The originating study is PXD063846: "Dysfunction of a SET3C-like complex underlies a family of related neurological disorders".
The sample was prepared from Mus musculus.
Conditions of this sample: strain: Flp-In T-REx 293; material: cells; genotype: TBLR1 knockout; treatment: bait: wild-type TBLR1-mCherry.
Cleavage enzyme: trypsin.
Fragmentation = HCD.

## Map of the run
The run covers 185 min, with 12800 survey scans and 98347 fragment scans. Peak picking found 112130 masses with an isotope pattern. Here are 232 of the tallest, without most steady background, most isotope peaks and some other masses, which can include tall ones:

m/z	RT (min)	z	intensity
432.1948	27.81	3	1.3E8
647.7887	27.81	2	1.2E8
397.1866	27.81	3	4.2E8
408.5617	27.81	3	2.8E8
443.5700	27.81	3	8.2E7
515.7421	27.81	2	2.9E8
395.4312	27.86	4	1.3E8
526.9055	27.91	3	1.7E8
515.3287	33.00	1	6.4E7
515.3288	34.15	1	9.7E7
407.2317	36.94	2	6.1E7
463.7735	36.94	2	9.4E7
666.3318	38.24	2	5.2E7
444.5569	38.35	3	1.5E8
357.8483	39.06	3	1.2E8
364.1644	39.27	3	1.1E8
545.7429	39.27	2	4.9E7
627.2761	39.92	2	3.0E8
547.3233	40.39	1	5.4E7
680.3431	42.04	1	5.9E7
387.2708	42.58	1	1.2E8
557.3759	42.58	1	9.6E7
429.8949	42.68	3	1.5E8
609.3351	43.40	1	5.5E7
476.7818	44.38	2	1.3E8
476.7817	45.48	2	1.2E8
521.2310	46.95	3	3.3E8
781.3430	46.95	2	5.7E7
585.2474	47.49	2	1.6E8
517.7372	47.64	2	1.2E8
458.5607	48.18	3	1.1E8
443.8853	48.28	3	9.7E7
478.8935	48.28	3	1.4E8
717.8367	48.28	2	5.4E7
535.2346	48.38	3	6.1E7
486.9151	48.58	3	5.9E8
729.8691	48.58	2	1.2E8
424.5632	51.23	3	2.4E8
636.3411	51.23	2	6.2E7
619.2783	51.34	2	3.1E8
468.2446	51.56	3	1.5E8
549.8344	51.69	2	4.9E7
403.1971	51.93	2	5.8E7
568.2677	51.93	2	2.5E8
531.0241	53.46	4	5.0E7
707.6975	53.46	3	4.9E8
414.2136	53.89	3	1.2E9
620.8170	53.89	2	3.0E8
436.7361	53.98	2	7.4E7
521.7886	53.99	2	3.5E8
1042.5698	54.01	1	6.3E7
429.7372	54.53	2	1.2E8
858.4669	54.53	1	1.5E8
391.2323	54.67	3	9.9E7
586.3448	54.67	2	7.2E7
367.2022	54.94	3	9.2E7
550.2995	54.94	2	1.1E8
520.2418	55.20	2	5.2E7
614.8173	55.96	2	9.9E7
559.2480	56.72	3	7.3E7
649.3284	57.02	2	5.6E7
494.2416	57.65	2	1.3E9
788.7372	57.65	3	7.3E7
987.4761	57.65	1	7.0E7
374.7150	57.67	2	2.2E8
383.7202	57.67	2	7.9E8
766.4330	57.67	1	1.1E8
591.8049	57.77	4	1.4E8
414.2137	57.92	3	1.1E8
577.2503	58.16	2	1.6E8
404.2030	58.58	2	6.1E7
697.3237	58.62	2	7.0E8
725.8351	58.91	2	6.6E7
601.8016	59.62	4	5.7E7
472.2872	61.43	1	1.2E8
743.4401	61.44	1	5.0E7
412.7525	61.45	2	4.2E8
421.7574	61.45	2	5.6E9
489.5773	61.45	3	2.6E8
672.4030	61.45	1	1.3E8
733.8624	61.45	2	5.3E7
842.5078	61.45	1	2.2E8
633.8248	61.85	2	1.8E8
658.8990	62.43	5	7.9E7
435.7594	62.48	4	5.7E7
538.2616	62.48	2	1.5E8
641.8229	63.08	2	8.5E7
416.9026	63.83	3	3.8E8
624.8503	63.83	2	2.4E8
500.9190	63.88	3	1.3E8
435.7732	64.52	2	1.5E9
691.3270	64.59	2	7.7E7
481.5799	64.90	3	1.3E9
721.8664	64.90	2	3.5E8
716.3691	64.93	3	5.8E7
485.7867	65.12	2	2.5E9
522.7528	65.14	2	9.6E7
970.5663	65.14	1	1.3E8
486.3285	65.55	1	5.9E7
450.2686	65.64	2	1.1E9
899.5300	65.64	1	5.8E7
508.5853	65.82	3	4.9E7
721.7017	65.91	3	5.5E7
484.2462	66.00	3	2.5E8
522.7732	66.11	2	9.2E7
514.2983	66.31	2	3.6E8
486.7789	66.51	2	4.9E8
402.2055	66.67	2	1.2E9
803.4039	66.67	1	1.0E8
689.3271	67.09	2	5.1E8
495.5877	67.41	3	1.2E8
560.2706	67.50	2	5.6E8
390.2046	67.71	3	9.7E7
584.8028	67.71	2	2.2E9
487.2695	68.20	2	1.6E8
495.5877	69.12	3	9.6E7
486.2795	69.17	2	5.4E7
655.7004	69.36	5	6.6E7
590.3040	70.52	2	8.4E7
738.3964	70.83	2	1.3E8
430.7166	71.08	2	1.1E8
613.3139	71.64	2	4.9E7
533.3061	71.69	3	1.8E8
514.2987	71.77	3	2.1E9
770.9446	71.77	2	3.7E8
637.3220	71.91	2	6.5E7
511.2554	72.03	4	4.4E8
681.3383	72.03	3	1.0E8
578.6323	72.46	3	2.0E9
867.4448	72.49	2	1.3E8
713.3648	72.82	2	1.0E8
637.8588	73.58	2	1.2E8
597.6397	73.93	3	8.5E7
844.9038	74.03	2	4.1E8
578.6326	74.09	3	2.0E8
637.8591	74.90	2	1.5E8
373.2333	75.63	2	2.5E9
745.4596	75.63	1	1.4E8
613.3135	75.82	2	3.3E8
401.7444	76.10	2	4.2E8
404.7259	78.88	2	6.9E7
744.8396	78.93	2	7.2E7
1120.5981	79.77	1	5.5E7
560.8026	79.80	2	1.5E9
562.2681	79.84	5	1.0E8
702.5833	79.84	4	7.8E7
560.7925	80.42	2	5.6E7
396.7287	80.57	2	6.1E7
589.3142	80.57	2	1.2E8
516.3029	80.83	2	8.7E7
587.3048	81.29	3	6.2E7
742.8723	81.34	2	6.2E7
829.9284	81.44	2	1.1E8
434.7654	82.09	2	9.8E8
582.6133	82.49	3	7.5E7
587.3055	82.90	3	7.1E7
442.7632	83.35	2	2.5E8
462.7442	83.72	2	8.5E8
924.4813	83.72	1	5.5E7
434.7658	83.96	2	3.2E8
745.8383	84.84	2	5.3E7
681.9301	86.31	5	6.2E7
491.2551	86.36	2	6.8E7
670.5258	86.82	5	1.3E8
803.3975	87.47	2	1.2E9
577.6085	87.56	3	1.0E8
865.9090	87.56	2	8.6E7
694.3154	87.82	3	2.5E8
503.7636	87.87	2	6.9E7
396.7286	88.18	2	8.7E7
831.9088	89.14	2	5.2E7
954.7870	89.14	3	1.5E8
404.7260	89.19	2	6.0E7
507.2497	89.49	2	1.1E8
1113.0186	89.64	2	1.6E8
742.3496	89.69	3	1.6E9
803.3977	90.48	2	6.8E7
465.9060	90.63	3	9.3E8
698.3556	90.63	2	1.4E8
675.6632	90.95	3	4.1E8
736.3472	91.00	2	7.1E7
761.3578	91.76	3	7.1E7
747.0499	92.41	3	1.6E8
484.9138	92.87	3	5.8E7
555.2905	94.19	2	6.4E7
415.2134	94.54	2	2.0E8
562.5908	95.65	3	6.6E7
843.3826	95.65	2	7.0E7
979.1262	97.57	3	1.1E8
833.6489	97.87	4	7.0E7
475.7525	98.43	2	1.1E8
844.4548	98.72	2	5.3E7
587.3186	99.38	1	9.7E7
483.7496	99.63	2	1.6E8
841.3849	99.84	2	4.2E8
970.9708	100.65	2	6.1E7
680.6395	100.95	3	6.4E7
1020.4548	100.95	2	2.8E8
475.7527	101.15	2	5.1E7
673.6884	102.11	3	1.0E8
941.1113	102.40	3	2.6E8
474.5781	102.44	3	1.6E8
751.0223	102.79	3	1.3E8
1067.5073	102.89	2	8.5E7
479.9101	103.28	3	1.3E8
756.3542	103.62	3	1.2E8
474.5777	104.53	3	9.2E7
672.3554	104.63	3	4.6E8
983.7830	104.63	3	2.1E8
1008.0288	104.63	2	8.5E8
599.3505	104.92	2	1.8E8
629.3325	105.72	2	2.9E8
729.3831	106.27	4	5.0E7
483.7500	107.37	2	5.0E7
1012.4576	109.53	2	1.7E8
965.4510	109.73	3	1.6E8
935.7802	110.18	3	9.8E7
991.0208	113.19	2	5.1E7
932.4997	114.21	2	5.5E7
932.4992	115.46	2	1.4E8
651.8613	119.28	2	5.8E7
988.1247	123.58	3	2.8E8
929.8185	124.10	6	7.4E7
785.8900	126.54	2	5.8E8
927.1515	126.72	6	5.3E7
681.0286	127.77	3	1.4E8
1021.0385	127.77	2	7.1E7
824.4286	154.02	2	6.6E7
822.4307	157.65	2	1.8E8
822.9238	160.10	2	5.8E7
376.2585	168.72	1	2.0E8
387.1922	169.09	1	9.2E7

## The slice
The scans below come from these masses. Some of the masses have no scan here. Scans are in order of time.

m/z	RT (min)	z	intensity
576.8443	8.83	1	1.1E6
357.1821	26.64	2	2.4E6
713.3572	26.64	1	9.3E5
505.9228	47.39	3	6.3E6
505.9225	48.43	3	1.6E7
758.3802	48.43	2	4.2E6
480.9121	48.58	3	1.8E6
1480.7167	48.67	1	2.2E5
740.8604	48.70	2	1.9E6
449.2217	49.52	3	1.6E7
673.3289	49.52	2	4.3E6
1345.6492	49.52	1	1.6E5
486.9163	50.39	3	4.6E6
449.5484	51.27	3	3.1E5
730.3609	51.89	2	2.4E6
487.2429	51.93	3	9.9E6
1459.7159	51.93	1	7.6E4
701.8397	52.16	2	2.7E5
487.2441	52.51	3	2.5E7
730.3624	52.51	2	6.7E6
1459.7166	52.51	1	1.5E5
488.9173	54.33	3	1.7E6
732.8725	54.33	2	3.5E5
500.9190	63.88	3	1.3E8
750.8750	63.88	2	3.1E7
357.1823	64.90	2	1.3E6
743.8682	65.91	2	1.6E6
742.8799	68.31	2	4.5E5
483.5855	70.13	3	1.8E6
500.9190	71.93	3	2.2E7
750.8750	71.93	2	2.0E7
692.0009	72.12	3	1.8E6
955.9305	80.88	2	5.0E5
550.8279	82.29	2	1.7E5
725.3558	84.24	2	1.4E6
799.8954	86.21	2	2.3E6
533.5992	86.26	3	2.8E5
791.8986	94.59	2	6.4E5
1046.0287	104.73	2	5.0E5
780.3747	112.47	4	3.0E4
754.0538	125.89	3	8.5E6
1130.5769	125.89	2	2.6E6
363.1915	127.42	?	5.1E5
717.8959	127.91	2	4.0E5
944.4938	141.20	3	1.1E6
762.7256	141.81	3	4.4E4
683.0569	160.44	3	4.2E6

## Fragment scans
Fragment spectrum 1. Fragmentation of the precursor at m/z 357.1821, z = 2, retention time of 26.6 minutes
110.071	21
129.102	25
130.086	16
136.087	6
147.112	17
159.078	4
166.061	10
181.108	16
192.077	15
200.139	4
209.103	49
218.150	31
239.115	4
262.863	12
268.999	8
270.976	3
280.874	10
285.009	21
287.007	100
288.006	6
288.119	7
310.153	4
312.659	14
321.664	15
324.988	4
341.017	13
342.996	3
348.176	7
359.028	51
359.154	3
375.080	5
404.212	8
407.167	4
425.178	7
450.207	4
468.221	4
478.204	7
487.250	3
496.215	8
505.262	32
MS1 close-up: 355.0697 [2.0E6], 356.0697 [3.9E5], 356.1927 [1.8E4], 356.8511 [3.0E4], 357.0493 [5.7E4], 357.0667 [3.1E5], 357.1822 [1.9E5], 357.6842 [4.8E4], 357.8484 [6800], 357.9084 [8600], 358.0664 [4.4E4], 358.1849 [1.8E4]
Possible identities:
- HADTAAK, strong
Peak labels: 110.07: Imm-H, 129.10: y1-H2O+, 130.09: y1-NH3+, 147.11: y1+, 181.11: a2+, 200.14: y2-H2O+, 209.10: b2+, 218.15: y2+, 288.12: int(ADT), 348.18: p-H2O++, 359.15: int(ADTA), 407.17: b4-H2O+, 425.18: b4+, 468.22: a5+, 478.20: b5-H2O+, 487.25: y5-H2O+, 496.22: b5+, 505.26: y5+

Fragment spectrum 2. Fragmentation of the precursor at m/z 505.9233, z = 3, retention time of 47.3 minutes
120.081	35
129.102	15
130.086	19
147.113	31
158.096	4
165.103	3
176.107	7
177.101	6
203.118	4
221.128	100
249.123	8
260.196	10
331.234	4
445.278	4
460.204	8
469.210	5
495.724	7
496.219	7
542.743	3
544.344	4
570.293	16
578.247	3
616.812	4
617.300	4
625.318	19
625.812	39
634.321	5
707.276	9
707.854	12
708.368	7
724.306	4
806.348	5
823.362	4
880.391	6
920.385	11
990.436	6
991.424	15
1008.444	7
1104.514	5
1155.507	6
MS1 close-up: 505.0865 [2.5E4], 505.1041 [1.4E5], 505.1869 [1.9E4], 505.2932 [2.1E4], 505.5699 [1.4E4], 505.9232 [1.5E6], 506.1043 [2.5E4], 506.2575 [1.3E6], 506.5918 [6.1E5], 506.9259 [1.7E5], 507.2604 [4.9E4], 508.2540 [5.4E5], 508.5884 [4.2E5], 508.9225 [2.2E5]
Possible identities:
- TFQGH[Carbamidomethyl]TNEVNAIK, weak
- TFQGHTNE[Carbamidomethyl]VNAIK, very weak
Positional isomers that this scan does not fully resolve.
Peak labels under the best match: 120.08: Imm-F, 129.10: y1-H2O+, 130.09: y1-NH3+, 147.11: y1+, 221.13: a2+, 249.12: b2+, 260.20: y2+, 331.23: y3+, 445.28: y4+, 544.34: y5+, 570.29: y10++, 625.32: y11-H2O++, 625.81: y11-NH3++, 634.32: y11++, 707.85: y12++

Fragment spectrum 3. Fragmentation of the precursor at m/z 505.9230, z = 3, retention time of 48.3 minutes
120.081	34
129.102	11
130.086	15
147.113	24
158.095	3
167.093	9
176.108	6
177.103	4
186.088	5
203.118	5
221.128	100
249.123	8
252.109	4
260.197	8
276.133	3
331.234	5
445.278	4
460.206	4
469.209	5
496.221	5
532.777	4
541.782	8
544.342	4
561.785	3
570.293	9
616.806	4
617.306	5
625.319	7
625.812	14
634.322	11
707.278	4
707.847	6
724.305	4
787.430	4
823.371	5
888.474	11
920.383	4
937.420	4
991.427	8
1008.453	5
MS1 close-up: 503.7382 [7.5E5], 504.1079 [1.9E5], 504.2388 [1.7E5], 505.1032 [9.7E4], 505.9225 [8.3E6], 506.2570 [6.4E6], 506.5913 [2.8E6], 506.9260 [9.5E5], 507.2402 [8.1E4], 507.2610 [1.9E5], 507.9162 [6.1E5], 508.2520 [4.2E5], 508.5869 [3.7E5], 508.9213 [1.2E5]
Possible identities:
- TFQGH[Carbamidomethyl]TNEVNAIK, strong
Peak labels: 120.08: Imm-F, 129.10: y1-H2O+, 130.09: y1-NH3+, 147.11: y1+, 186.09: int(QG), 221.13: a2+, 249.12: b2+, 252.11: int(GH[Carbamidomethyl]), 260.20: y2+, 276.13: int(FQ), 331.23: y3+, 445.28: y4+, 532.78: y9-H2O++, 541.78: y9++, 544.34: y5+, 561.79: y10-NH3++, 570.29: y10++, 625.32: y11-H2O++, 625.81: y11-NH3++, 634.32: y11++, 787.43: y7+, 888.47: y8+

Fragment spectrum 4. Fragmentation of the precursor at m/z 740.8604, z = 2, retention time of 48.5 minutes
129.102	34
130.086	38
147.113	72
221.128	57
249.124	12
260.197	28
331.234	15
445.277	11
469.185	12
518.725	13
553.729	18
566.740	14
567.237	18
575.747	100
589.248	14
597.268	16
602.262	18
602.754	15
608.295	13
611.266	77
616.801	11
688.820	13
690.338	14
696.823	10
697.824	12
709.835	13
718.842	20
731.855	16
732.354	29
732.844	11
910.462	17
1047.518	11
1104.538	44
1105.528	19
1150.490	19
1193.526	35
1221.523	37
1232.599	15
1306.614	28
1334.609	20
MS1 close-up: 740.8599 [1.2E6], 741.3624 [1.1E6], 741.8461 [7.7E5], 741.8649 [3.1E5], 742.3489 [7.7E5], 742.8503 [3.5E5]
Relative to scan 3, this peptide measures about 35.04 Da lighter. Recurring here: that scan's b2+, y1+, y2+, y3+ and y4+. Moved by the same mass, divided by the ion's charge: that scan's y11++ to 616.80.
Possible identities:
- TFQGHTNEVNAIK and a sodium ion in place of a proton (+21.982 Da), position not fixed by the fragments, strong
Peak labels: 129.10: y1-H2O+, 130.09: y1-NH3+, 147.11: y1+, 221.13: a2+, 249.12: b2+, 260.20: y2+, 331.23: y3+, 445.28: y4+, 518.73: b9++, 566.74: b10-H2O++, 567.24: b10-NH3++, 575.75: b10++, 602.26: b11-H2O++, 602.75: b11-NH3++, 608.30: y11-NH3++, 611.27: b11++, 616.80: y11++, 690.34: y12++, 731.86: p-H2O++, 732.35: p-NH3++, 910.46: y8+, 1047.52: y9+, 1104.54: y10+, 1150.49: b10+, 1193.53: a11+, 1221.52: b11+, 1232.60: y11+, 1306.61: a12+, 1334.61: b12+

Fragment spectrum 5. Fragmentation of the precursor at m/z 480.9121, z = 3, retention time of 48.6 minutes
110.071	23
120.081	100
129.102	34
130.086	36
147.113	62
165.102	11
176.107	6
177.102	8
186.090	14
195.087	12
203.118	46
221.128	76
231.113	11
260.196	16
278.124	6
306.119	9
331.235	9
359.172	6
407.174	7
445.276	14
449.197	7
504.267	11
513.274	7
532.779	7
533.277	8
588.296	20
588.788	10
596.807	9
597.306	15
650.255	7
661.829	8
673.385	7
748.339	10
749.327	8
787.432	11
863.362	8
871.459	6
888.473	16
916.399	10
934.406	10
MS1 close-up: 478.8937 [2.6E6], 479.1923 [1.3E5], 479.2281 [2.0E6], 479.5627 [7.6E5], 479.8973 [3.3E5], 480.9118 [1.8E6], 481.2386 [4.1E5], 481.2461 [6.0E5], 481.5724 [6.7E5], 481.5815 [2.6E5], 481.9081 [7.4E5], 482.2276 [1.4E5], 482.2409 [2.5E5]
Possible identities:
- T[Dehydrated]FQGHTNEVNAIK, weak
- TFQGHT[Dehydrated]NEVNAIK, very weak
Positional isomers that this scan does not fully resolve.
Peak labels under the best match: 110.07: Imm-H, 120.08: Imm-F, 129.10: y1-H2O+, 130.09: y1-NH3+, 147.11: y1+, 195.09: int(GH), 203.12: a2+, 231.11: b2+, 260.20: y2+, 331.24: y3+, 359.17: b3+, 445.28: y4+, 449.20: b8++, 504.27: y9-H2O++, 513.27: y9++, 532.78: y10-H2O++, 533.28: y10-NH3++, 596.81: y11-H2O++, 597.31: y11-NH3++, 673.39: y6+, 787.43: y7+, 871.46: y8-NH3+, 888.47: y8+

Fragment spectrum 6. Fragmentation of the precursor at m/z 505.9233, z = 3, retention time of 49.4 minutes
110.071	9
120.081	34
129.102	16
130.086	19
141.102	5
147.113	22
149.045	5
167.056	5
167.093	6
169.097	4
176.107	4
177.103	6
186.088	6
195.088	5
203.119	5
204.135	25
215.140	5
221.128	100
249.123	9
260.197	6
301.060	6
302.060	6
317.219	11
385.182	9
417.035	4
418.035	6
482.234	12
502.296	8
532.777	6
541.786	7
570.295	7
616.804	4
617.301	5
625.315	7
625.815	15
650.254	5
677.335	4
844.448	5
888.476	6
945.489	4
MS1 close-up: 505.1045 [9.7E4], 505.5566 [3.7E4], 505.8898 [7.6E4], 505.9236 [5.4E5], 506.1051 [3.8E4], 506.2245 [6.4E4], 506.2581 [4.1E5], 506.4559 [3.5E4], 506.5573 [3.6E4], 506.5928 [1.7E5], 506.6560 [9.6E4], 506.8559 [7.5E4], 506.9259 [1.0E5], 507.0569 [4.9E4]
Possible identities:
- TFQGH[Carbamidomethyl]TNEVNAIK, very weak
- TFQGHTNE[Carbamidomethyl]VNAIK, very weak
Positional isomers that this scan does not fully resolve.
Peak labels under the best match: 110.07: Imm-H, 120.08: Imm-F, 129.10: y1-H2O+, 130.09: y1-NH3+, 147.11: y1+, 186.09: int(QG), 221.13: a2+, 249.12: b2+, 260.20: y2+, 532.78: y9-H2O++, 541.79: y9++, 570.30: y10++, 625.32: y11-H2O++, 625.82: y11-NH3++, 888.48: y8+

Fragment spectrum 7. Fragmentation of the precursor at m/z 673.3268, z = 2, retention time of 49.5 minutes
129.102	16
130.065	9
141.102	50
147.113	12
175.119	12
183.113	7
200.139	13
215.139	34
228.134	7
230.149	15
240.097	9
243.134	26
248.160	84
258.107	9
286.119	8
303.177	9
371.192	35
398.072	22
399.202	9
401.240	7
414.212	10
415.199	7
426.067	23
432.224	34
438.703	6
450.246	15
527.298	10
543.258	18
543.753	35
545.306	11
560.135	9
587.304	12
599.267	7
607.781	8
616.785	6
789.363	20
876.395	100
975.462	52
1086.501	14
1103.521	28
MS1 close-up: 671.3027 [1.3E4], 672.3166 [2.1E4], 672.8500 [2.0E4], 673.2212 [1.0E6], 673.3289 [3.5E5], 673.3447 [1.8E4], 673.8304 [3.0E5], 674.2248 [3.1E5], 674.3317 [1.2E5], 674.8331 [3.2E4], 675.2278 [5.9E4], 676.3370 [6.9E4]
Possible identities:
- LEQVSDSHFQR, very strong
Peak labels: 175.12: y1+, 200.14: int(QV-CO), 215.14: a2+, 228.13: int(QV), 240.10: int(EQ-H2O), 243.13: b2+, 258.11: int(EQ), 303.18: y2+, 371.19: b3+, 438.70: y7++, 450.25: y3+, 543.26: y9-H2O++, 543.75: y9-NH3++, 587.30: y4+, 607.78: y10-H2O++, 616.79: y10++, 789.36: y6+, 876.40: y7+, 975.46: y8+, 1086.50: y9-NH3+, 1103.52: y9+

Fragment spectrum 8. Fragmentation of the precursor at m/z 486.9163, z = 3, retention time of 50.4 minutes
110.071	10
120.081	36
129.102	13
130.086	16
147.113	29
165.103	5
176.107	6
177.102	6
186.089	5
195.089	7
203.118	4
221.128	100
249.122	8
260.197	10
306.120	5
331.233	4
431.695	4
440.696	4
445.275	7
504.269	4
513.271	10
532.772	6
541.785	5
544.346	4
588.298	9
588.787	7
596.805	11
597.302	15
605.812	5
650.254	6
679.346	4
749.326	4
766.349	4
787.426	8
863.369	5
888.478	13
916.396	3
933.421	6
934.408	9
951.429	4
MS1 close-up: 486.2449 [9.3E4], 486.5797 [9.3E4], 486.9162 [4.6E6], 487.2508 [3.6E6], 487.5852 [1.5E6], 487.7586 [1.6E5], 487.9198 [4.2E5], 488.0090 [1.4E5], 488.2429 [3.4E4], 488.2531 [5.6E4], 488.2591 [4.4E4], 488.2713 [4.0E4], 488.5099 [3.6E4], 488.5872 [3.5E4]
Relative to scan 3, the neutral mass is about 57.02 Da lighter. The peaks in common include scan 3's b2+, y1+, y2+, y3+, y4+, y5+, y7+ and y8+. Shifted by that mass, divided by the ion's charge: that scan's y9++ to 513.27, y10++ to 541.79, y11++ to 605.81.
Possible identities:
- TFQGHTNEVNAIK, very strong
Peak labels: 110.07: Imm-H, 120.08: Imm-F, 129.10: y1-H2O+, 130.09: y1-NH3+, 147.11: y1+, 186.09: int(QG), 195.09: int(GH), 221.13: a2+, 249.12: b2+, 260.20: y2+, 331.23: y3+, 445.28: y4+, 504.27: y9-H2O++, 513.27: y9++, 532.77: y10-H2O++, 541.79: y10++, 544.35: y5+, 596.81: y11-H2O++, 597.30: y11-NH3++, 605.81: y11++, 679.35: y12++, 787.43: y7+, 888.48: y8+

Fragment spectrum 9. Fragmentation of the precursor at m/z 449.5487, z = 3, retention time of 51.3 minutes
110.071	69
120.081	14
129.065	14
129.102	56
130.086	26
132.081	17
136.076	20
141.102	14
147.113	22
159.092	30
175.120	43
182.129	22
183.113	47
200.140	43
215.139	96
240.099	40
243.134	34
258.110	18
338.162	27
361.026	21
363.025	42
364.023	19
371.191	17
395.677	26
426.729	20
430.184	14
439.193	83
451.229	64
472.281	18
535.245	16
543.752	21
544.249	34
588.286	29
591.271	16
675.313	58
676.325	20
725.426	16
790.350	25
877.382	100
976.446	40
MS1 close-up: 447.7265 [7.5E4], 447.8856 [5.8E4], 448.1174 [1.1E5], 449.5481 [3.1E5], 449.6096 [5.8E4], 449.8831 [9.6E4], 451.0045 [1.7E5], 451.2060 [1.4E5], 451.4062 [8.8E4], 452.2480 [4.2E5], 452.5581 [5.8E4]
Compared with scan 7, the neutral mass is about 0.99 Da heavier. Shared peaks include that scan's b2+, b3+ and y1+. Moved by the same mass, divided by the ion's charge: scan 7's y3+ to 451.23, y4+ to 588.29, y6+ to 790.35, y7+ to 877.38, y7++ to 439.19.
Possible identities:
- LEQVSDSHFQ[Deamidated]R, very strong
Peak labels: 110.07: Imm-H, 120.08: Imm-F, 175.12: y1+, 215.14: a2+, 240.10: int(EQ-H2O), 243.13: b2+, 258.11: int(EQ), 338.16: y5++, 371.19: b3+, 395.68: y6++, 430.18: y7-H2O++, 439.19: y7++, 451.23: y3+, 543.75: y9-H2O++, 544.25: y9-NH3++, 588.29: y4+, 675.31: y5+, 790.35: y6+, 877.38: y7+, 976.45: y8+

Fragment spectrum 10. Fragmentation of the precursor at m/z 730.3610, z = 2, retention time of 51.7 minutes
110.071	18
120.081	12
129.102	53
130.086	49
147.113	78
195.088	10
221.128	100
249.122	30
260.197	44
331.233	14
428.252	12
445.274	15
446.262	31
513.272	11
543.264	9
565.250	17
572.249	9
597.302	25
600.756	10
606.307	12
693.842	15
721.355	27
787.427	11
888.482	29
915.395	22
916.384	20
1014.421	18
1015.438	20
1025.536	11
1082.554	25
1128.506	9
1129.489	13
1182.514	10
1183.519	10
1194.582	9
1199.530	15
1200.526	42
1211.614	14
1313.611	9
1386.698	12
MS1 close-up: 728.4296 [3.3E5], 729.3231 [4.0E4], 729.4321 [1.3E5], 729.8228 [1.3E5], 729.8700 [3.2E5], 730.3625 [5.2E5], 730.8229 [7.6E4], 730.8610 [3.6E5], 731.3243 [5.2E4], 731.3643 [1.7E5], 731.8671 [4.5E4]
Against scan 8, the neutral mass is about 0.98 Da heavier. Recurring here: that scan's b2+, y1+, y2+, y3+, y4+, y7+, y8+ and y9++. Shifted by that mass, divided by the ion's charge: scan 8's y11++ to 606.31.
Possible identities:
- TFQ[Deamidated]GHTNEVNAIK, very strong
Peak labels: 110.07: Imm-H, 120.08: Imm-F, 129.10: y1-H2O+, 130.09: y1-NH3+, 147.11: y1+, 195.09: int(GH), 221.13: a2+, 249.12: b2+, 260.20: y2+, 331.23: y3+, 428.25: y4-NH3+, 445.27: y4+, 513.27: y9++, 565.25: b10++, 572.25: b5+, 597.30: y11-H2O++, 600.76: b11++, 606.31: y11++, 721.36: p-H2O++, 787.43: y7+, 888.48: y8+, 916.38: b8+, 1015.44: b9+, 1025.54: y9+, 1082.55: y10+, 1129.49: b10+, 1182.51: b11-H2O+, 1183.52: b11-H2O+ isotope, 1194.58: y11-NH3+, 1200.53: b11+, 1211.61: y11+, 1313.61: b12+

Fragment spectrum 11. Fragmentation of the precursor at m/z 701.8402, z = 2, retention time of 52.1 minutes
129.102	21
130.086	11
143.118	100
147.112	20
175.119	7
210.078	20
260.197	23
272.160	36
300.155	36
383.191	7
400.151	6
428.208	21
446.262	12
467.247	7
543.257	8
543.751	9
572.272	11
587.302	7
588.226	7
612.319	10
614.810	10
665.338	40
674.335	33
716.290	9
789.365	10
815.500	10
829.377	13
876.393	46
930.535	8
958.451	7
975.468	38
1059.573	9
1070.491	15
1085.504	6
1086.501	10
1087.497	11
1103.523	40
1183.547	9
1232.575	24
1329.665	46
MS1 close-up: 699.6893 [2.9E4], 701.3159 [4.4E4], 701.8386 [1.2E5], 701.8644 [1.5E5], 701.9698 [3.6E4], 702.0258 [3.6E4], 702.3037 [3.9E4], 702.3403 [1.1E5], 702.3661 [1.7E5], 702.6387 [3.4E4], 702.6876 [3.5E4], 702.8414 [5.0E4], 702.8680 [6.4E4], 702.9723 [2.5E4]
Relative to scan 7, the neutral mass is about 57.03 Da heavier. Recurring here: that scan's y1+, y4+, y6+, y7+, y8+ and y9+. Moved by the same mass: that scan's b2+ to 300.16, b3+ to 428.21.
Possible identities:
- [Carbamidomethyl]-LEQVSDSHFQR, weak
- LE[Carbamidomethyl]QVSDSHFQR, very weak
Positional isomers that this scan does not fully resolve.
Peak labels under the best match: 143.12: a1+, 175.12: y1+, 272.16: a2+, 300.16: b2+, 428.21: b3+, 543.26: y9-H2O++, 543.75: y9-NH3++, 587.30: y4+, 674.34: y5+, 789.37: y6+, 876.39: y7+, 958.45: y8-NH3+, 975.47: y8+, 1085.50: y9-H2O+, 1086.50: y9-NH3+, 1087.50: y9-NH3+ isotope, 1103.52: y9+, 1232.58: y10+

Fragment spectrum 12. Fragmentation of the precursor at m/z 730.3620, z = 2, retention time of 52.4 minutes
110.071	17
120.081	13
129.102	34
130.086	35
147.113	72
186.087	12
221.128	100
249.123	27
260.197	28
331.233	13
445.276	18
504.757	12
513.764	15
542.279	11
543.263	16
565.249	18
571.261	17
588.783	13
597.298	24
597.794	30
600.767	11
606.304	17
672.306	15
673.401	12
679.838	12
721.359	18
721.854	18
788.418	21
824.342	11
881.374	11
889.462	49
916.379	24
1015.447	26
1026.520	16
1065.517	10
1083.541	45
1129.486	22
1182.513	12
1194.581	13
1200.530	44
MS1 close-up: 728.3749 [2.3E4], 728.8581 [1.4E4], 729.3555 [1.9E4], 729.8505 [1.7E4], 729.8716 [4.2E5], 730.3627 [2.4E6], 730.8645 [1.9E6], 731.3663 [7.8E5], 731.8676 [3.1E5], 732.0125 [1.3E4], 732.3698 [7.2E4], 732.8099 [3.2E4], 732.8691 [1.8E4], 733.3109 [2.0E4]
Same precursor as scan 10. A modification may sit on another residue here, which would move the fragments between the two sites. Shared peaks include that scan's b10++, b11+, b11++, y1+, y2+, y3+, y4+ and y11++.
Possible identities:
- TFQGHTN[Deamidated]EVNAIK, strong
Peak labels: 110.07: Imm-H, 120.08: Imm-F, 129.10: y1-H2O+, 130.09: y1-NH3+, 147.11: y1+, 186.09: int(QG), 221.13: a2+, 249.12: b2+, 260.20: y2+, 331.23: y3+, 445.28: y4+, 504.76: y9-H2O++, 513.76: y9++, 542.28: y10++, 543.26: a5+, 565.25: b10++, 571.26: b5+, 597.30: y11-H2O++, 597.79: y11-NH3++, 600.77: b11++, 606.30: y11++, 672.31: b6+, 679.84: y12++, 721.36: p-H2O++, 721.85: p-NH3++, 788.42: y7+, 889.46: y8+, 916.38: b8+, 1015.45: b9+, 1026.52: y9+, 1083.54: y10+, 1129.49: b10+, 1182.51: b11-H2O+, 1194.58: y11-NH3+, 1200.53: b11+

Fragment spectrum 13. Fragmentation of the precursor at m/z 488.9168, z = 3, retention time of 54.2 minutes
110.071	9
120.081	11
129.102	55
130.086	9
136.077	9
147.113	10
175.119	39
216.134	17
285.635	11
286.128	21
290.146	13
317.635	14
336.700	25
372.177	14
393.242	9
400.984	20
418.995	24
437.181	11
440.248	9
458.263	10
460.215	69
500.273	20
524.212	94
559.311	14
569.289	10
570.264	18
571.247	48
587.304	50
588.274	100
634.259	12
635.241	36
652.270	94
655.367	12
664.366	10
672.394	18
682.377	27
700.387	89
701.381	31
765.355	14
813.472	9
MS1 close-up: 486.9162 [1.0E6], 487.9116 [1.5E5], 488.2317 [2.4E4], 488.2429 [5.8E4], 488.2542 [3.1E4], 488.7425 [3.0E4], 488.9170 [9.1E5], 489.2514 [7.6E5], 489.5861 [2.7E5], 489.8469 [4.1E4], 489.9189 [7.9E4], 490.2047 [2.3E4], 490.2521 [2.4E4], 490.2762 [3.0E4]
Possible identities:
- LSKEELIQSM[Oxidation]DR, very strong
Peak labels: 175.12: y1+, 216.13: int(SK), 290.15: y2+, 317.64: y5-H2O++, 372.18: int(EEL), 437.18: y3+, 440.25: b4-H2O+, 458.26: b4+, 460.22: y4-CH4SO+, 500.27: int(KEEL), 524.21: y4+, 559.31: a5+, 569.29: b5-H2O+, 587.30: b5+, 588.27: y5-CH4SO+, 634.26: y5-H2O+, 635.24: y5-NH3+, 652.27: y5+, 672.39: a6+, 682.38: b6-H2O+, 700.39: b6+, 765.36: y6+, 813.47: b7+

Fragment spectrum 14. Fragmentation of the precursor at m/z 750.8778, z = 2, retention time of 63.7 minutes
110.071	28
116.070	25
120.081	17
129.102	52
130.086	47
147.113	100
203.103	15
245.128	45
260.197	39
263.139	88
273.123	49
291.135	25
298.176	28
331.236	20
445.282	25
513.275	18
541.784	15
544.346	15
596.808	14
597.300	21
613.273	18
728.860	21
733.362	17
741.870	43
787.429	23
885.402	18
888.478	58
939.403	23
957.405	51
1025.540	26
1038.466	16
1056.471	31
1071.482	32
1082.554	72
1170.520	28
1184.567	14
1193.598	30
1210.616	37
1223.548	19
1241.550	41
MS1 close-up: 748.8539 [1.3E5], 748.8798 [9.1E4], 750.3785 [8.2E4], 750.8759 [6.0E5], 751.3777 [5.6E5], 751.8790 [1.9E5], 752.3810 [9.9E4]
Relative to scan 3, the neutral mass is about 15.01 Da lighter. Shared peaks include scan 3's y1+, y2+, y3+, y4+, y5+, y7+ and y8+.
Possible identities:
- [Acetyl]-TFQGHTNEVNAIK, strong
Peak labels: 110.07: Imm-H, 116.07: a1+, 120.08: Imm-F, 129.10: y1-H2O+, 130.09: y1-NH3+, 147.11: y1+, 260.20: y2+, 263.14: a2+, 273.12: b2-H2O+, 291.14: b2+, 331.24: y3+, 445.28: y4+, 513.28: y9++, 541.78: y10++, 544.35: y5+, 596.81: y11-H2O++, 597.30: y11-NH3++, 613.27: b5+, 741.87: p-H2O++, 787.43: y7+, 888.48: y8+, 939.40: b8-H2O+, 957.41: b8+, 1025.54: y9+, 1038.47: b9-H2O+, 1056.47: b9+, 1082.55: y10+, 1170.52: b10+, 1193.60: y11-NH3+, 1210.62: y11+, 1223.55: b11-H2O+, 1241.55: b11+

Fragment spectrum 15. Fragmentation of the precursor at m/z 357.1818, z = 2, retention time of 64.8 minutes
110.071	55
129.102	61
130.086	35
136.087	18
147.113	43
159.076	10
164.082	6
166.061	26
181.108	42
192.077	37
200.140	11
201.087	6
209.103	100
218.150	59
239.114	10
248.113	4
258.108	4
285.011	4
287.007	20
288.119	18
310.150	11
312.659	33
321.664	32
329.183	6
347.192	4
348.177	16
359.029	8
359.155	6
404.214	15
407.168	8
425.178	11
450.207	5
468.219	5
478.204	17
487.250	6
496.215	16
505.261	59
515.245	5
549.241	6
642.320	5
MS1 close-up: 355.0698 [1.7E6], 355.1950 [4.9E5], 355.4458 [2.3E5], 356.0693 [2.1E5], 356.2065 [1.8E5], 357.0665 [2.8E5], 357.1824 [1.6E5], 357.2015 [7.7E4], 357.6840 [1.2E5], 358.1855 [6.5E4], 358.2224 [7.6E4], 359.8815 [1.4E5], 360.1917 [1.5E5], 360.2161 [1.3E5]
Same precursor as scan 1, but 38 min later. Shared peaks include that scan's b2+, b4+, b5+, y1+, y2+ and y5+.
Possible identities:
- HADTAAK, strong
- AHDTAAK, very weak
The order of two neighbouring residues is in doubt.
Peak labels under the best match: 110.07: Imm-H, 129.10: y1-H2O+, 130.09: y1-NH3+, 147.11: y1+, 181.11: a2+, 200.14: y2-H2O+, 209.10: b2+, 218.15: y2+, 288.12: int(ADT), 348.18: p-H2O++, 359.16: int(ADTA), 407.17: b4-H2O+, 425.18: b4+, 468.22: a5+, 478.20: b5-H2O+, 487.25: y5-H2O+, 496.22: b5+, 505.26: y5+, 549.24: b6-H2O+

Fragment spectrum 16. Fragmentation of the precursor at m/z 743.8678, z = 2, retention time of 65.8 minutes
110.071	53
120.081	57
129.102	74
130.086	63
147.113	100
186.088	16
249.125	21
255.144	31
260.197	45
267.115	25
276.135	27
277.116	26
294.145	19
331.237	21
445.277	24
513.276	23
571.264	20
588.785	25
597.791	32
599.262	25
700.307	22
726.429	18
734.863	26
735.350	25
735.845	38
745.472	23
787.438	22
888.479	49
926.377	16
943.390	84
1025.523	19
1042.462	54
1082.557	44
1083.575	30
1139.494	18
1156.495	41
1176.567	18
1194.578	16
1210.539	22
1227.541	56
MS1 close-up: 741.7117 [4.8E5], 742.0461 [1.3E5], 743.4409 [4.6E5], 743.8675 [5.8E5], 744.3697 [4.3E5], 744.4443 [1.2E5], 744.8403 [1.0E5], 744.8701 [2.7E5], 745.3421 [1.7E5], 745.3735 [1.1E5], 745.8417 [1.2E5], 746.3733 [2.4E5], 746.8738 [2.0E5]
Compared with scan 8, the neutral mass is about 27.99 Da heavier. Recurring here: scan 8's y1+, y2+, y3+, y4+, y7+, y8+ and y9++. Moved by the same mass: scan 8's b2+ to 277.12.
Possible identities:
- [Formyl]-TFQGHTNEVNAIK, strong
Peak labels: 110.07: Imm-H, 120.08: Imm-F, 129.10: y1-H2O+, 130.09: y1-NH3+, 147.11: y1+, 186.09: int(QG), 249.13: a2+, 260.20: y2+, 276.14: int(FQ), 277.12: b2+, 331.24: y3+, 445.28: y4+, 513.28: y9++, 571.26: a5+, 599.26: b5+, 700.31: b6+, 734.86: p-H2O++, 735.35: p-NH3++, 787.44: y7+, 888.48: y8+, 926.38: b8-NH3+, 943.39: b8+, 1025.52: y9+, 1042.46: b9+, 1082.56: y10+, 1139.49: b10-NH3+, 1156.50: b10+, 1227.54: b11+

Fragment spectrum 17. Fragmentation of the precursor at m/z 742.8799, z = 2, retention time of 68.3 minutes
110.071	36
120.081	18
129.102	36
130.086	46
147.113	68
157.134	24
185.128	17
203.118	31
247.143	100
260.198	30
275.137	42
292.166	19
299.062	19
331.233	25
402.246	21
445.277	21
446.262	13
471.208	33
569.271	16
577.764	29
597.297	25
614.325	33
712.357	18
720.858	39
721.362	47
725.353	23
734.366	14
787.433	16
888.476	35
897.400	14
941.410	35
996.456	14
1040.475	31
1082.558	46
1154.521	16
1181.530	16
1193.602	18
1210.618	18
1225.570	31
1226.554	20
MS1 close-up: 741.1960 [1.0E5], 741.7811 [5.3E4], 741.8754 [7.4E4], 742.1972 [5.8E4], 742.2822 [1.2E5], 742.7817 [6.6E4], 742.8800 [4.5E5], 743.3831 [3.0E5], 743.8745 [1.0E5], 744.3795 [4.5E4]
Possible identities:
- [Delta:H(2)C(2)]-TFQGHTNEVNAIK, very weak
Peak labels: 110.07: Imm-H, 120.08: Imm-F, 129.10: y1-H2O+, 130.09: y1-NH3+, 147.11: y1+, 157.13: int(AI-CO), 185.13: int(AI), 247.14: a2+, 260.20: y2+, 275.14: b2+, 331.23: y3+, 445.28: y4+, 471.21: b8++, 577.76: b10++, 597.30: y11-NH3++, 734.37: p-NH3++, 787.43: y7+, 888.48: y8+, 941.41: b8+, 1040.48: b9+, 1082.56: y10+, 1154.52: b10+, 1193.60: y11-NH3+, 1210.62: y11+, 1225.57: b11+

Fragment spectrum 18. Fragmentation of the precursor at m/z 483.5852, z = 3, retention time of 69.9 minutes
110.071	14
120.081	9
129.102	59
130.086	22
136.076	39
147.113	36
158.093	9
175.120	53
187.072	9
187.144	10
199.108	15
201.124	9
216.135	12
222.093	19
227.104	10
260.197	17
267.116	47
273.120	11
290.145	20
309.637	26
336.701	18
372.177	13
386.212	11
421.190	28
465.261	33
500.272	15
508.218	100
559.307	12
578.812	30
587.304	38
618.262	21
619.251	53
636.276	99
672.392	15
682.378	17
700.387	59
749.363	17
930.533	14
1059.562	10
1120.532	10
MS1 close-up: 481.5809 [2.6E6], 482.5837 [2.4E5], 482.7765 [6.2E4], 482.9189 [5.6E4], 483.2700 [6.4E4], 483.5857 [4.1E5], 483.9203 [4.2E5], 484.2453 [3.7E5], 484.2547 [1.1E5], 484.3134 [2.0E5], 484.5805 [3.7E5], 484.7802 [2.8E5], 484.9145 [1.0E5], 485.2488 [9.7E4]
Relative to scan 13, the neutral mass is about 15.99 Da lighter. The peaks in common include scan 13's b5+, b6+, y1+ and y2+. Shifted by that mass: that scan's y3+ to 421.19, y4+ to 508.22, y5+ to 636.28, y6+ to 749.36.
Possible identities:
- LSKEELIQSMDR, very strong
Peak labels: 158.09: y1-NH3+, 175.12: y1+, 201.12: b2+, 216.14: int(SK), 273.12: y2-NH3+, 290.15: y2+, 309.64: y5-H2O++, 372.18: int(EEL), 421.19: y3+, 500.27: int(KEEL), 508.22: y4+, 559.31: a5+, 587.30: b5+, 618.26: y5-H2O+, 619.25: y5-NH3+, 636.28: y5+, 672.39: a6+, 682.38: b6-H2O+, 700.39: b6+, 749.36: y6+, 1120.53: y9+

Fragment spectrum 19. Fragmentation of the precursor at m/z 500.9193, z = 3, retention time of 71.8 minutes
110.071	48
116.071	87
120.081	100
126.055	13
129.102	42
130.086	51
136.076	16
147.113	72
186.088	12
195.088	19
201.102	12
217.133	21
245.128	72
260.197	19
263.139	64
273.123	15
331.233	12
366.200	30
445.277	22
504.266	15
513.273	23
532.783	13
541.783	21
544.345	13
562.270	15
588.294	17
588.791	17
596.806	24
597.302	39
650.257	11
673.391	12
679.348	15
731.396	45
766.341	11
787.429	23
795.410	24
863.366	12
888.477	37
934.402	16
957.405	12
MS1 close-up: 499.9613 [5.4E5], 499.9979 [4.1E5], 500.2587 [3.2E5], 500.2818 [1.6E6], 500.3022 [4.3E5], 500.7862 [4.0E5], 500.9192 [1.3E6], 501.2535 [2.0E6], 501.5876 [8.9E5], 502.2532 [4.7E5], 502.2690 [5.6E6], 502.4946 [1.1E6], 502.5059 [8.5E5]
Same neutral mass as scan 14, in a different charge state, but 8 min later. Recurring here: scan 14's y2+, y3+, y4+, y5+, y7+, y8+, y9++ and y10++.
Possible identities:
- [Acetyl]-TFQGHTNEVNAIK, strong
Peak labels: 110.07: Imm-H, 116.07: a1+, 120.08: Imm-F, 129.10: y1-H2O+, 130.09: y1-NH3+, 147.11: y1+, 186.09: int(QG), 195.09: int(GH), 260.20: y2+, 263.14: a2+, 273.12: b2-H2O+, 331.23: y3+, 445.28: y4+, 504.27: y9-H2O++, 513.27: y9++, 532.78: y10-H2O++, 541.78: y10++, 544.35: y5+, 596.81: y11-H2O++, 597.30: y11-NH3++, 673.39: y6+, 679.35: y12++, 787.43: y7+, 888.48: y8+, 957.41: b8+

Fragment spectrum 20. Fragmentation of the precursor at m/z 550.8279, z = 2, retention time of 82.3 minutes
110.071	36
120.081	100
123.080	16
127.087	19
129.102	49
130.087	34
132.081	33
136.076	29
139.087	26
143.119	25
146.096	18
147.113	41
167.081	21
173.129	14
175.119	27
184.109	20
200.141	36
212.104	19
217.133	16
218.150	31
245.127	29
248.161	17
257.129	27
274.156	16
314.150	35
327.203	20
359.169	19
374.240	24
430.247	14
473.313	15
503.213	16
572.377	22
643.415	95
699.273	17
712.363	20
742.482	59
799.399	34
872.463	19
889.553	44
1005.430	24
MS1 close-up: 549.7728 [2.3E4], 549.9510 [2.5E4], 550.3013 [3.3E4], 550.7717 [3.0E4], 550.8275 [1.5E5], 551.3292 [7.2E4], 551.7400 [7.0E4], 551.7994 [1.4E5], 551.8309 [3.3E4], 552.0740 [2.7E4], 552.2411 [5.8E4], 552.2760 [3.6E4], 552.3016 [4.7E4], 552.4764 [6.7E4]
Possible identities:
- [Carbamidomethyl]-GPFVAVVGVAK, moderate
Peak labels: 120.08: Imm-F, 129.10: y1-H2O+, 130.09: y1-NH3+, 147.11: y1+, 184.11: a2+, 200.14: y2-H2O+, 212.10: b2+, 217.13: int(PF-CO), 218.15: y2+, 245.13: int(PF), 327.20: int(AVVG), 359.17: b3+, 374.24: y4+, 473.31: y5+, 572.38: y6+, 643.42: y7+, 742.48: y8+, 889.55: y9+

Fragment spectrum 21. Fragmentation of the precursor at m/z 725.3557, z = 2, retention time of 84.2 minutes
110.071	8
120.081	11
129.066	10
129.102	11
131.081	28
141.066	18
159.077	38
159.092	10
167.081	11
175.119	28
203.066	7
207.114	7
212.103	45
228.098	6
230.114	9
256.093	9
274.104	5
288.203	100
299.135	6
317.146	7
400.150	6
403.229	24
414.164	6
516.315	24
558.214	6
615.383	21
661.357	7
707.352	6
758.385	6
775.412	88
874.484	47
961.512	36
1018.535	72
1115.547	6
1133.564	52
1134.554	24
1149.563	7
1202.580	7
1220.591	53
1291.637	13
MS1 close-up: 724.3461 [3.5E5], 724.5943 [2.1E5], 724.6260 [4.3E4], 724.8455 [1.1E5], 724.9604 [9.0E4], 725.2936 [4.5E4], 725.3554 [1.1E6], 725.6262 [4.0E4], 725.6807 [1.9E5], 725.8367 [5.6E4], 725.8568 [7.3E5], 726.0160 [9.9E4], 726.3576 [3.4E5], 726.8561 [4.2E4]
Possible identities:
- ASASDGSVC[Carbamidomethyl]VLDLR, very strong
Peak labels: 131.08: a2+, 141.07: b2-H2O+, 159.08: b2+, 175.12: y1+, 203.07: int(SD), 212.10: b3-H2O+, 230.11: b3+, 256.09: int(ASD-H2O), 274.10: int(ASD), 288.20: y2+, 299.14: b4-H2O+, 317.15: b4+, 403.23: y3+, 414.16: b5-H2O+, 516.32: y4+, 558.21: b7-H2O+, 615.38: y5+, 758.39: y6-NH3+, 775.41: y6+, 874.48: y7+, 961.51: y8+, 1018.54: y9+, 1115.55: y10-H2O+, 1133.56: y10+, 1202.58: y11-H2O+, 1220.59: y11+, 1291.64: y12+

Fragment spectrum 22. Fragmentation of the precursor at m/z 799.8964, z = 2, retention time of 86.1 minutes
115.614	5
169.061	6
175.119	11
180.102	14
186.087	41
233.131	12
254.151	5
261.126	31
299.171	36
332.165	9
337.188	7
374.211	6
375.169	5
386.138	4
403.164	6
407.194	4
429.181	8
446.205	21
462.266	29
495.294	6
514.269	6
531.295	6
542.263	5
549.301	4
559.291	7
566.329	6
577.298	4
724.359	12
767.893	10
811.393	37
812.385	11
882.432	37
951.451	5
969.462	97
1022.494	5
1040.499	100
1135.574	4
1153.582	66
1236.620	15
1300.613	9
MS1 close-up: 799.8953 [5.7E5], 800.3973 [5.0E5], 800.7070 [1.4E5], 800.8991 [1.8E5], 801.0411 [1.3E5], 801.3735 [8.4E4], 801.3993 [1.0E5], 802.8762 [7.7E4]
Possible identities:
- ANLM[Oxidation]LASASFDSTVR, very strong
Peak labels: 169.06: b2-NH3+, 175.12: y1+, 186.09: b2+, 233.13: int(LM[Oxidation]-CO), 261.13: int(LM[Oxidation]), 299.17: b3+, 332.17: int(M[Oxidation]LA), 374.21: int(LM[Oxidation]L), 375.17: int(NLM[Oxidation]), 429.18: b4-NH3+, 446.21: b4+, 462.27: y4+, 495.29: b5-CH4SO+, 531.30: a5+, 542.26: b5-NH3+, 559.29: b5+, 566.33: b6-CH4SO+, 577.30: y5+, 724.36: y6+, 767.89: p-CH4SO++, 811.39: y7+, 882.43: y8+, 951.45: y9-H2O+, 969.46: y9+, 1022.49: b10+, 1040.50: y10+, 1135.57: y11-H2O+, 1153.58: y11+, 1236.62: y12-CH4SO+, 1300.61: y12+

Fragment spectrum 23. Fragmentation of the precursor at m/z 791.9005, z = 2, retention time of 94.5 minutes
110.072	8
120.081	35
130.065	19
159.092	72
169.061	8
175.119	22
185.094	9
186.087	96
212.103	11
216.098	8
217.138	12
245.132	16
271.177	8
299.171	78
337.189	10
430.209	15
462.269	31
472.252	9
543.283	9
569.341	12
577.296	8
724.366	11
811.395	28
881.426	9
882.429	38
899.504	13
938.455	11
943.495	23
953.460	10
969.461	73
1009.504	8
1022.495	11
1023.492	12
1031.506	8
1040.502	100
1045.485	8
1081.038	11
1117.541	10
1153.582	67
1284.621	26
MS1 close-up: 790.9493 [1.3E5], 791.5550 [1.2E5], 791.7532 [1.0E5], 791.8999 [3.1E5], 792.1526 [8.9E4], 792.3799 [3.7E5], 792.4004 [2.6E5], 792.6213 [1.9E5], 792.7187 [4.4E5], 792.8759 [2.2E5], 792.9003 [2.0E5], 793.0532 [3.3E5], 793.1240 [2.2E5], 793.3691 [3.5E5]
Compared with scan 22, this peptide measures about 15.99 Da lighter. Recurring here: that scan's y4+, y5+, y6+, y7+, y8+, y9+, y10+ and y11+. Moved by the same mass: scan 22's b4+ to 430.21, y12+ to 1284.62.
Possible identities:
- ANLMLASASFDSTVR, very strong
Peak labels: 120.08: Imm-F, 169.06: b2-NH3+, 175.12: y1+, 186.09: b2+, 217.14: int(LM-CO), 245.13: int(LM), 271.18: a3+, 299.17: b3+, 430.21: b4+, 462.27: y4+, 577.30: y5+, 724.37: y6+, 811.40: y7+, 882.43: y8+, 969.46: y9+, 1022.50: y10-H2O+, 1023.49: y10-H2O+ isotope, 1040.50: y10+, 1153.58: y11+, 1284.62: y12+

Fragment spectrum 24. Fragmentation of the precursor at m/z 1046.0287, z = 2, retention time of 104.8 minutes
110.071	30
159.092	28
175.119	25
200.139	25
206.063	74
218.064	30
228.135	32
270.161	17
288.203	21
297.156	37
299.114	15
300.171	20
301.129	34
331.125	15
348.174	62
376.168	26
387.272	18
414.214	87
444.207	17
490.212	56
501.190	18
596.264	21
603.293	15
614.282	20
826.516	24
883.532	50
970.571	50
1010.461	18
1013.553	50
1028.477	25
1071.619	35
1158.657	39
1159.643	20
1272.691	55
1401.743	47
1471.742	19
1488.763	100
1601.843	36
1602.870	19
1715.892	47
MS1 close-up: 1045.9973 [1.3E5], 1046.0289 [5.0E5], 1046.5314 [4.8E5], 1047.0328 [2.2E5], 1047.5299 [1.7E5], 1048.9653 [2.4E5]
Possible identities:
- [Carbamidomethyl]-C[Carbamidomethyl]LGSKQSDSSTPKPSSVLR, very weak
Peak labels: 175.12: y1+, 218.06: b1+, 288.20: y2+, 331.13: int(QSD), 387.27: y3+, 603.29: b5+, 883.53: y8+, 1071.62: y10+, 1158.66: y11+, 1471.74: y14-NH3+, 1488.76: y14+

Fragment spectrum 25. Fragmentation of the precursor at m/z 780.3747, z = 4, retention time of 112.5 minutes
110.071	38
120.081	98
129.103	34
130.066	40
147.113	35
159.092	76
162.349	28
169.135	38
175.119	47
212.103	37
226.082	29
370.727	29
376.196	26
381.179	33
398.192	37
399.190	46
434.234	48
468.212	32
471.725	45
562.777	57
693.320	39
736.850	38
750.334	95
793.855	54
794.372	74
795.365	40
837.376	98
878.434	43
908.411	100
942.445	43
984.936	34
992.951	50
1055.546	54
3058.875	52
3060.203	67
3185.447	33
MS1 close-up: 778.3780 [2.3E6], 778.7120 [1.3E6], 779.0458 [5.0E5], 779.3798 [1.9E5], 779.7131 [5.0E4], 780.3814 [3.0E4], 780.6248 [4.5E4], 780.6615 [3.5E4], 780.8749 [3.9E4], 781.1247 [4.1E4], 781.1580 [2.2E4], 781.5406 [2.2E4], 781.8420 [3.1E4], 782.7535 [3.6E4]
Possible identities:
- RGHESEVFIC[Carbamidomethyl]AWNPVSDLLASGSGDSTAR, strong
Peak labels: 110.07: Imm-H, 120.08: Imm-F, 159.09: Imm-W, 175.12: y1+, 212.10: int(NP), 398.19: b7++, 399.19: int(PVSD), 434.23: y4+, 471.73: b8++, 693.32: y7+, 736.85: b12++, 750.33: y8+, 793.86: b13++, 795.37: b7+, 837.38: y9+, 908.41: y10+, 942.45: b8+, 992.95: b17++, 1055.55: b9+

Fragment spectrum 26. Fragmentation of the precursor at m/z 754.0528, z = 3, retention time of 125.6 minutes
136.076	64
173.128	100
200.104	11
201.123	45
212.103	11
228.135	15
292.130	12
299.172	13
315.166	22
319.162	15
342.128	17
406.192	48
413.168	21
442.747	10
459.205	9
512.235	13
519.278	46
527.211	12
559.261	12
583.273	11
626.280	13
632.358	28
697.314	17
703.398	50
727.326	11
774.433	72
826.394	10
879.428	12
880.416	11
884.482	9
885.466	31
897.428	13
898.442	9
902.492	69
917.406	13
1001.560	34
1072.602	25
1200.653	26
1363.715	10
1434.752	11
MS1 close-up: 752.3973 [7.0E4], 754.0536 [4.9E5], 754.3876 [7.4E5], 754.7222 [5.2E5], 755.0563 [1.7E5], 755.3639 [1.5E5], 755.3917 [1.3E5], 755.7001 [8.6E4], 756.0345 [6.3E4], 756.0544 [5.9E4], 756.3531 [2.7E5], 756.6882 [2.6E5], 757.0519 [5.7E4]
Possible identities:
- SINPDEAVAYGAAVQAAILSGDK, very strong
Peak labels: 136.08: Imm-Y, 173.13: a2+, 200.10: int(QA), 201.12: b2+, 212.10: int(NP), 228.14: int(IN), 292.13: int(AYG), 299.17: int(AVQ), 315.17: b3+, 319.16: y3+, 342.13: int(PDE), 406.19: y4+, 413.17: int(PDEA), 442.75: y9-H2O++, 512.24: int(PDEAV), 519.28: y5+, 583.27: int(PDEAVA), 632.36: y6+, 703.40: y7+, 727.33: b7+, 774.43: y8+, 826.39: b8+, 879.43: b9-H2O+, 884.48: y9-H2O+, 885.47: y9-NH3+, 897.43: b9+, 902.49: y9+, 1001.56: y10+, 1072.60: y11+, 1200.65: y13+, 1363.72: y14+, 1434.75: y15+

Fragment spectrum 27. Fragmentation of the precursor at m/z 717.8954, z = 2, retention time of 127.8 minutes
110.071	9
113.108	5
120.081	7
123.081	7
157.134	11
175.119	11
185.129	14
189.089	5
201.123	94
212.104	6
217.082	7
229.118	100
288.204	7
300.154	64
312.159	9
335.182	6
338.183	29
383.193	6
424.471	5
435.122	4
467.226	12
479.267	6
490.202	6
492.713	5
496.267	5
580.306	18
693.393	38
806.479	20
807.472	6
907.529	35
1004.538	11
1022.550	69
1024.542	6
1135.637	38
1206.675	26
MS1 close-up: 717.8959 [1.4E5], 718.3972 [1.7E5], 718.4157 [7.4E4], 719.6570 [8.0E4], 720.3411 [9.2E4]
Possible identities:
- DLALDTLIIEYR, very strong
Peak labels: 157.13: int(LA-CO), 175.12: y1+, 185.13: int(LA), 189.09: int(DT-CO), 201.12: a2+, 217.08: int(DT), 229.12: b2+, 300.15: b3+, 338.18: y2+, 467.23: y3+, 580.31: y4+, 693.39: y5+, 806.48: y6+, 907.53: y7+, 1004.54: y8-H2O+, 1022.55: y8+, 1135.64: y9+, 1206.68: y10+

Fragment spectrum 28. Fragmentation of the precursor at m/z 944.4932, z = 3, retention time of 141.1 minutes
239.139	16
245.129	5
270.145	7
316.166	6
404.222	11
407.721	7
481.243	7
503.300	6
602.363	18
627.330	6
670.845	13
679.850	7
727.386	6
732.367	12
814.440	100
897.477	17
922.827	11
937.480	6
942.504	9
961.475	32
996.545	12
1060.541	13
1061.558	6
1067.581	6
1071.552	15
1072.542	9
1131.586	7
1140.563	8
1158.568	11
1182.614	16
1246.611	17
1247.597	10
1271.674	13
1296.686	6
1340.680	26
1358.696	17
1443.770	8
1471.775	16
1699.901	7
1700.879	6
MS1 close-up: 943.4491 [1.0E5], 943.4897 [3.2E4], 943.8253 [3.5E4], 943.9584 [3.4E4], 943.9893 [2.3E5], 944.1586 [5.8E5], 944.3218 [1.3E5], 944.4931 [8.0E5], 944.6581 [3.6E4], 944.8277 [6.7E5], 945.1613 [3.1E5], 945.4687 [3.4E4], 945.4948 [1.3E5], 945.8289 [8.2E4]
Possible identities:
- GTVFDGRPIESLSLIDAVM[Oxidation]PDVVQTR, strong
Peak labels: 404.22: y3+, 407.72: y7++, 481.24: y8++, 503.30: y4+, 602.36: y5+, 627.33: int(PIESLS), 814.44: y7+, 897.48: y8-CH4SO+, 961.48: y8+, 996.55: y9-CH4SO+, 1060.54: y9+, 1067.58: y10-CH4SO+, 1072.54: b10+, 1131.59: y10+, 1182.61: y11-CH4SO+, 1246.61: y11+, 1700.88: b16+

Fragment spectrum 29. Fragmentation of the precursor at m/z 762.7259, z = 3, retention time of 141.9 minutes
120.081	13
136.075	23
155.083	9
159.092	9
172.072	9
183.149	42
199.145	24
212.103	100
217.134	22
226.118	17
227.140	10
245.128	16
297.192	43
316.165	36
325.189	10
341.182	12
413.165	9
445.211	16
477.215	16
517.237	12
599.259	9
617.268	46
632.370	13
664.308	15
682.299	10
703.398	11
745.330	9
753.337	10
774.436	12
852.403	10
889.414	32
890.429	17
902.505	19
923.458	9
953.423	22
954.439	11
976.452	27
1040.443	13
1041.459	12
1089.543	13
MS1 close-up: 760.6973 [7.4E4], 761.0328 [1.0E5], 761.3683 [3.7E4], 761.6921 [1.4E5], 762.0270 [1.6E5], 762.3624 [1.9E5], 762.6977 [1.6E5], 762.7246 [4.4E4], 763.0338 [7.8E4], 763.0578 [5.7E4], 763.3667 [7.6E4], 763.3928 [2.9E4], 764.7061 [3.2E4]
Possible identities:
- [Delta:H(2)C(2)]-SINPDEAVAYGAAVQAAILSGDK, weak
Peak labels: 136.08: Imm-Y, 199.15: a2+, 227.14: b2+, 325.19: int(INP), 341.18: b3+, 413.17: int(PDEA), 632.37: y6+, 682.30: b6+, 703.40: y7+, 753.34: b7+, 774.44: y8+, 852.40: b8+, 902.51: y9+, 923.46: b9+

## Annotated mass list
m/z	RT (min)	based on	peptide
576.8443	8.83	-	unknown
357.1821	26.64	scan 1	HADTAAK
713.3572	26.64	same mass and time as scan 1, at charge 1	HADTAAK
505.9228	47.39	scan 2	TFQGH[Carbamidomethyl]TNEVNAIK (uncertain)
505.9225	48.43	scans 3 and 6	TFQGH[Carbamidomethyl]TNEVNAIK
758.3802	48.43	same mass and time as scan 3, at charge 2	TFQGH[Carbamidomethyl]TNEVNAIK
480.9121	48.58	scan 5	T[Dehydrated]FQGHTNEVNAIK (only a guess)
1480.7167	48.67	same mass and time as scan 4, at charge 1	TFQGHTNEVNAIK and a sodium ion in place of a proton (+21.982 Da), position not fixed by the fragments
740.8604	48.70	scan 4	TFQGHTNEVNAIK plus a sodium ion in place of a proton (+21.982 Da), site not determined
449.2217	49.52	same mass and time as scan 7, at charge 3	LEQVSDSHFQR
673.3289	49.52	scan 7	LEQVSDSHFQR
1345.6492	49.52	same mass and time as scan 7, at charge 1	LEQVSDSHFQR
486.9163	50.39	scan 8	TFQGHTNEVNAIK
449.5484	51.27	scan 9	LEQVSDSHFQ[Deamidated]R
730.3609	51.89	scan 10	TFQ[Deamidated]GHTNEVNAIK
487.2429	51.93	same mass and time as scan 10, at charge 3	TFQ[Deamidated]GHTNEVNAIK
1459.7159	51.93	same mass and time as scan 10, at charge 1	TFQ[Deamidated]GHTNEVNAIK
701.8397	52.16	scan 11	[Carbamidomethyl]-LEQVSDSHFQR (uncertain)
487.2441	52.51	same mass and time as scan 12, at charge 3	TFQGHTN[Deamidated]EVNAIK
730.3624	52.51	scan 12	TFQGHTN[Deamidated]EVNAIK
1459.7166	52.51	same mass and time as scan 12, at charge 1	TFQGHTN[Deamidated]EVNAIK
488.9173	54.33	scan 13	LSKEELIQSM[Oxidation]DR
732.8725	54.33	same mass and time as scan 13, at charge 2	LSKEELIQSM[Oxidation]DR
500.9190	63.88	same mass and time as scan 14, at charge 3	[Acetyl]-TFQGHTNEVNAIK
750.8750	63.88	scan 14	[Acetyl]-TFQGHTNEVNAIK
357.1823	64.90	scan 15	HADTAAK
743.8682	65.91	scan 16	[Formyl]-TFQGHTNEVNAIK
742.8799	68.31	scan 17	[Delta:H(2)C(2)]-TFQGHTNEVNAIK (only a guess)
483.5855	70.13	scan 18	LSKEELIQSMDR
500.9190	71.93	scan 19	[Acetyl]-TFQGHTNEVNAIK
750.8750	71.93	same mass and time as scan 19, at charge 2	[Acetyl]-TFQGHTNEVNAIK
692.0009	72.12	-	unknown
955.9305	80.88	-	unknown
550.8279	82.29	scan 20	[Carbamidomethyl]-GPFVAVVGVAK (uncertain)
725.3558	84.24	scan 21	ASASDGSVC[Carbamidomethyl]VLDLR
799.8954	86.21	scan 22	ANLM[Oxidation]LASASFDSTVR
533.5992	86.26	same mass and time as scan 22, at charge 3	ANLM[Oxidation]LASASFDSTVR
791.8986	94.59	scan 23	ANLMLASASFDSTVR
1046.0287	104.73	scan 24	[Carbamidomethyl]-C[Carbamidomethyl]LGSKQSDSSTPKPSSVLR (only a guess)
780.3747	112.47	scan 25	RGHESEVFIC[Carbamidomethyl]AWNPVSDLLASGSGDSTAR
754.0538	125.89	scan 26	SINPDEAVAYGAAVQAAILSGDK
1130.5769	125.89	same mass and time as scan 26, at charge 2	SINPDEAVAYGAAVQAAILSGDK
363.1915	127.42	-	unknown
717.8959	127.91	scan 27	DLALDTLIIEYR
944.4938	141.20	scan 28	GTVFDGRPIESLSLIDAVM[Oxidation]PDVVQTR
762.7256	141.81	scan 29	[Delta:H(2)C(2)]-SINPDEAVAYGAAVQAAILSGDK (only a guess)
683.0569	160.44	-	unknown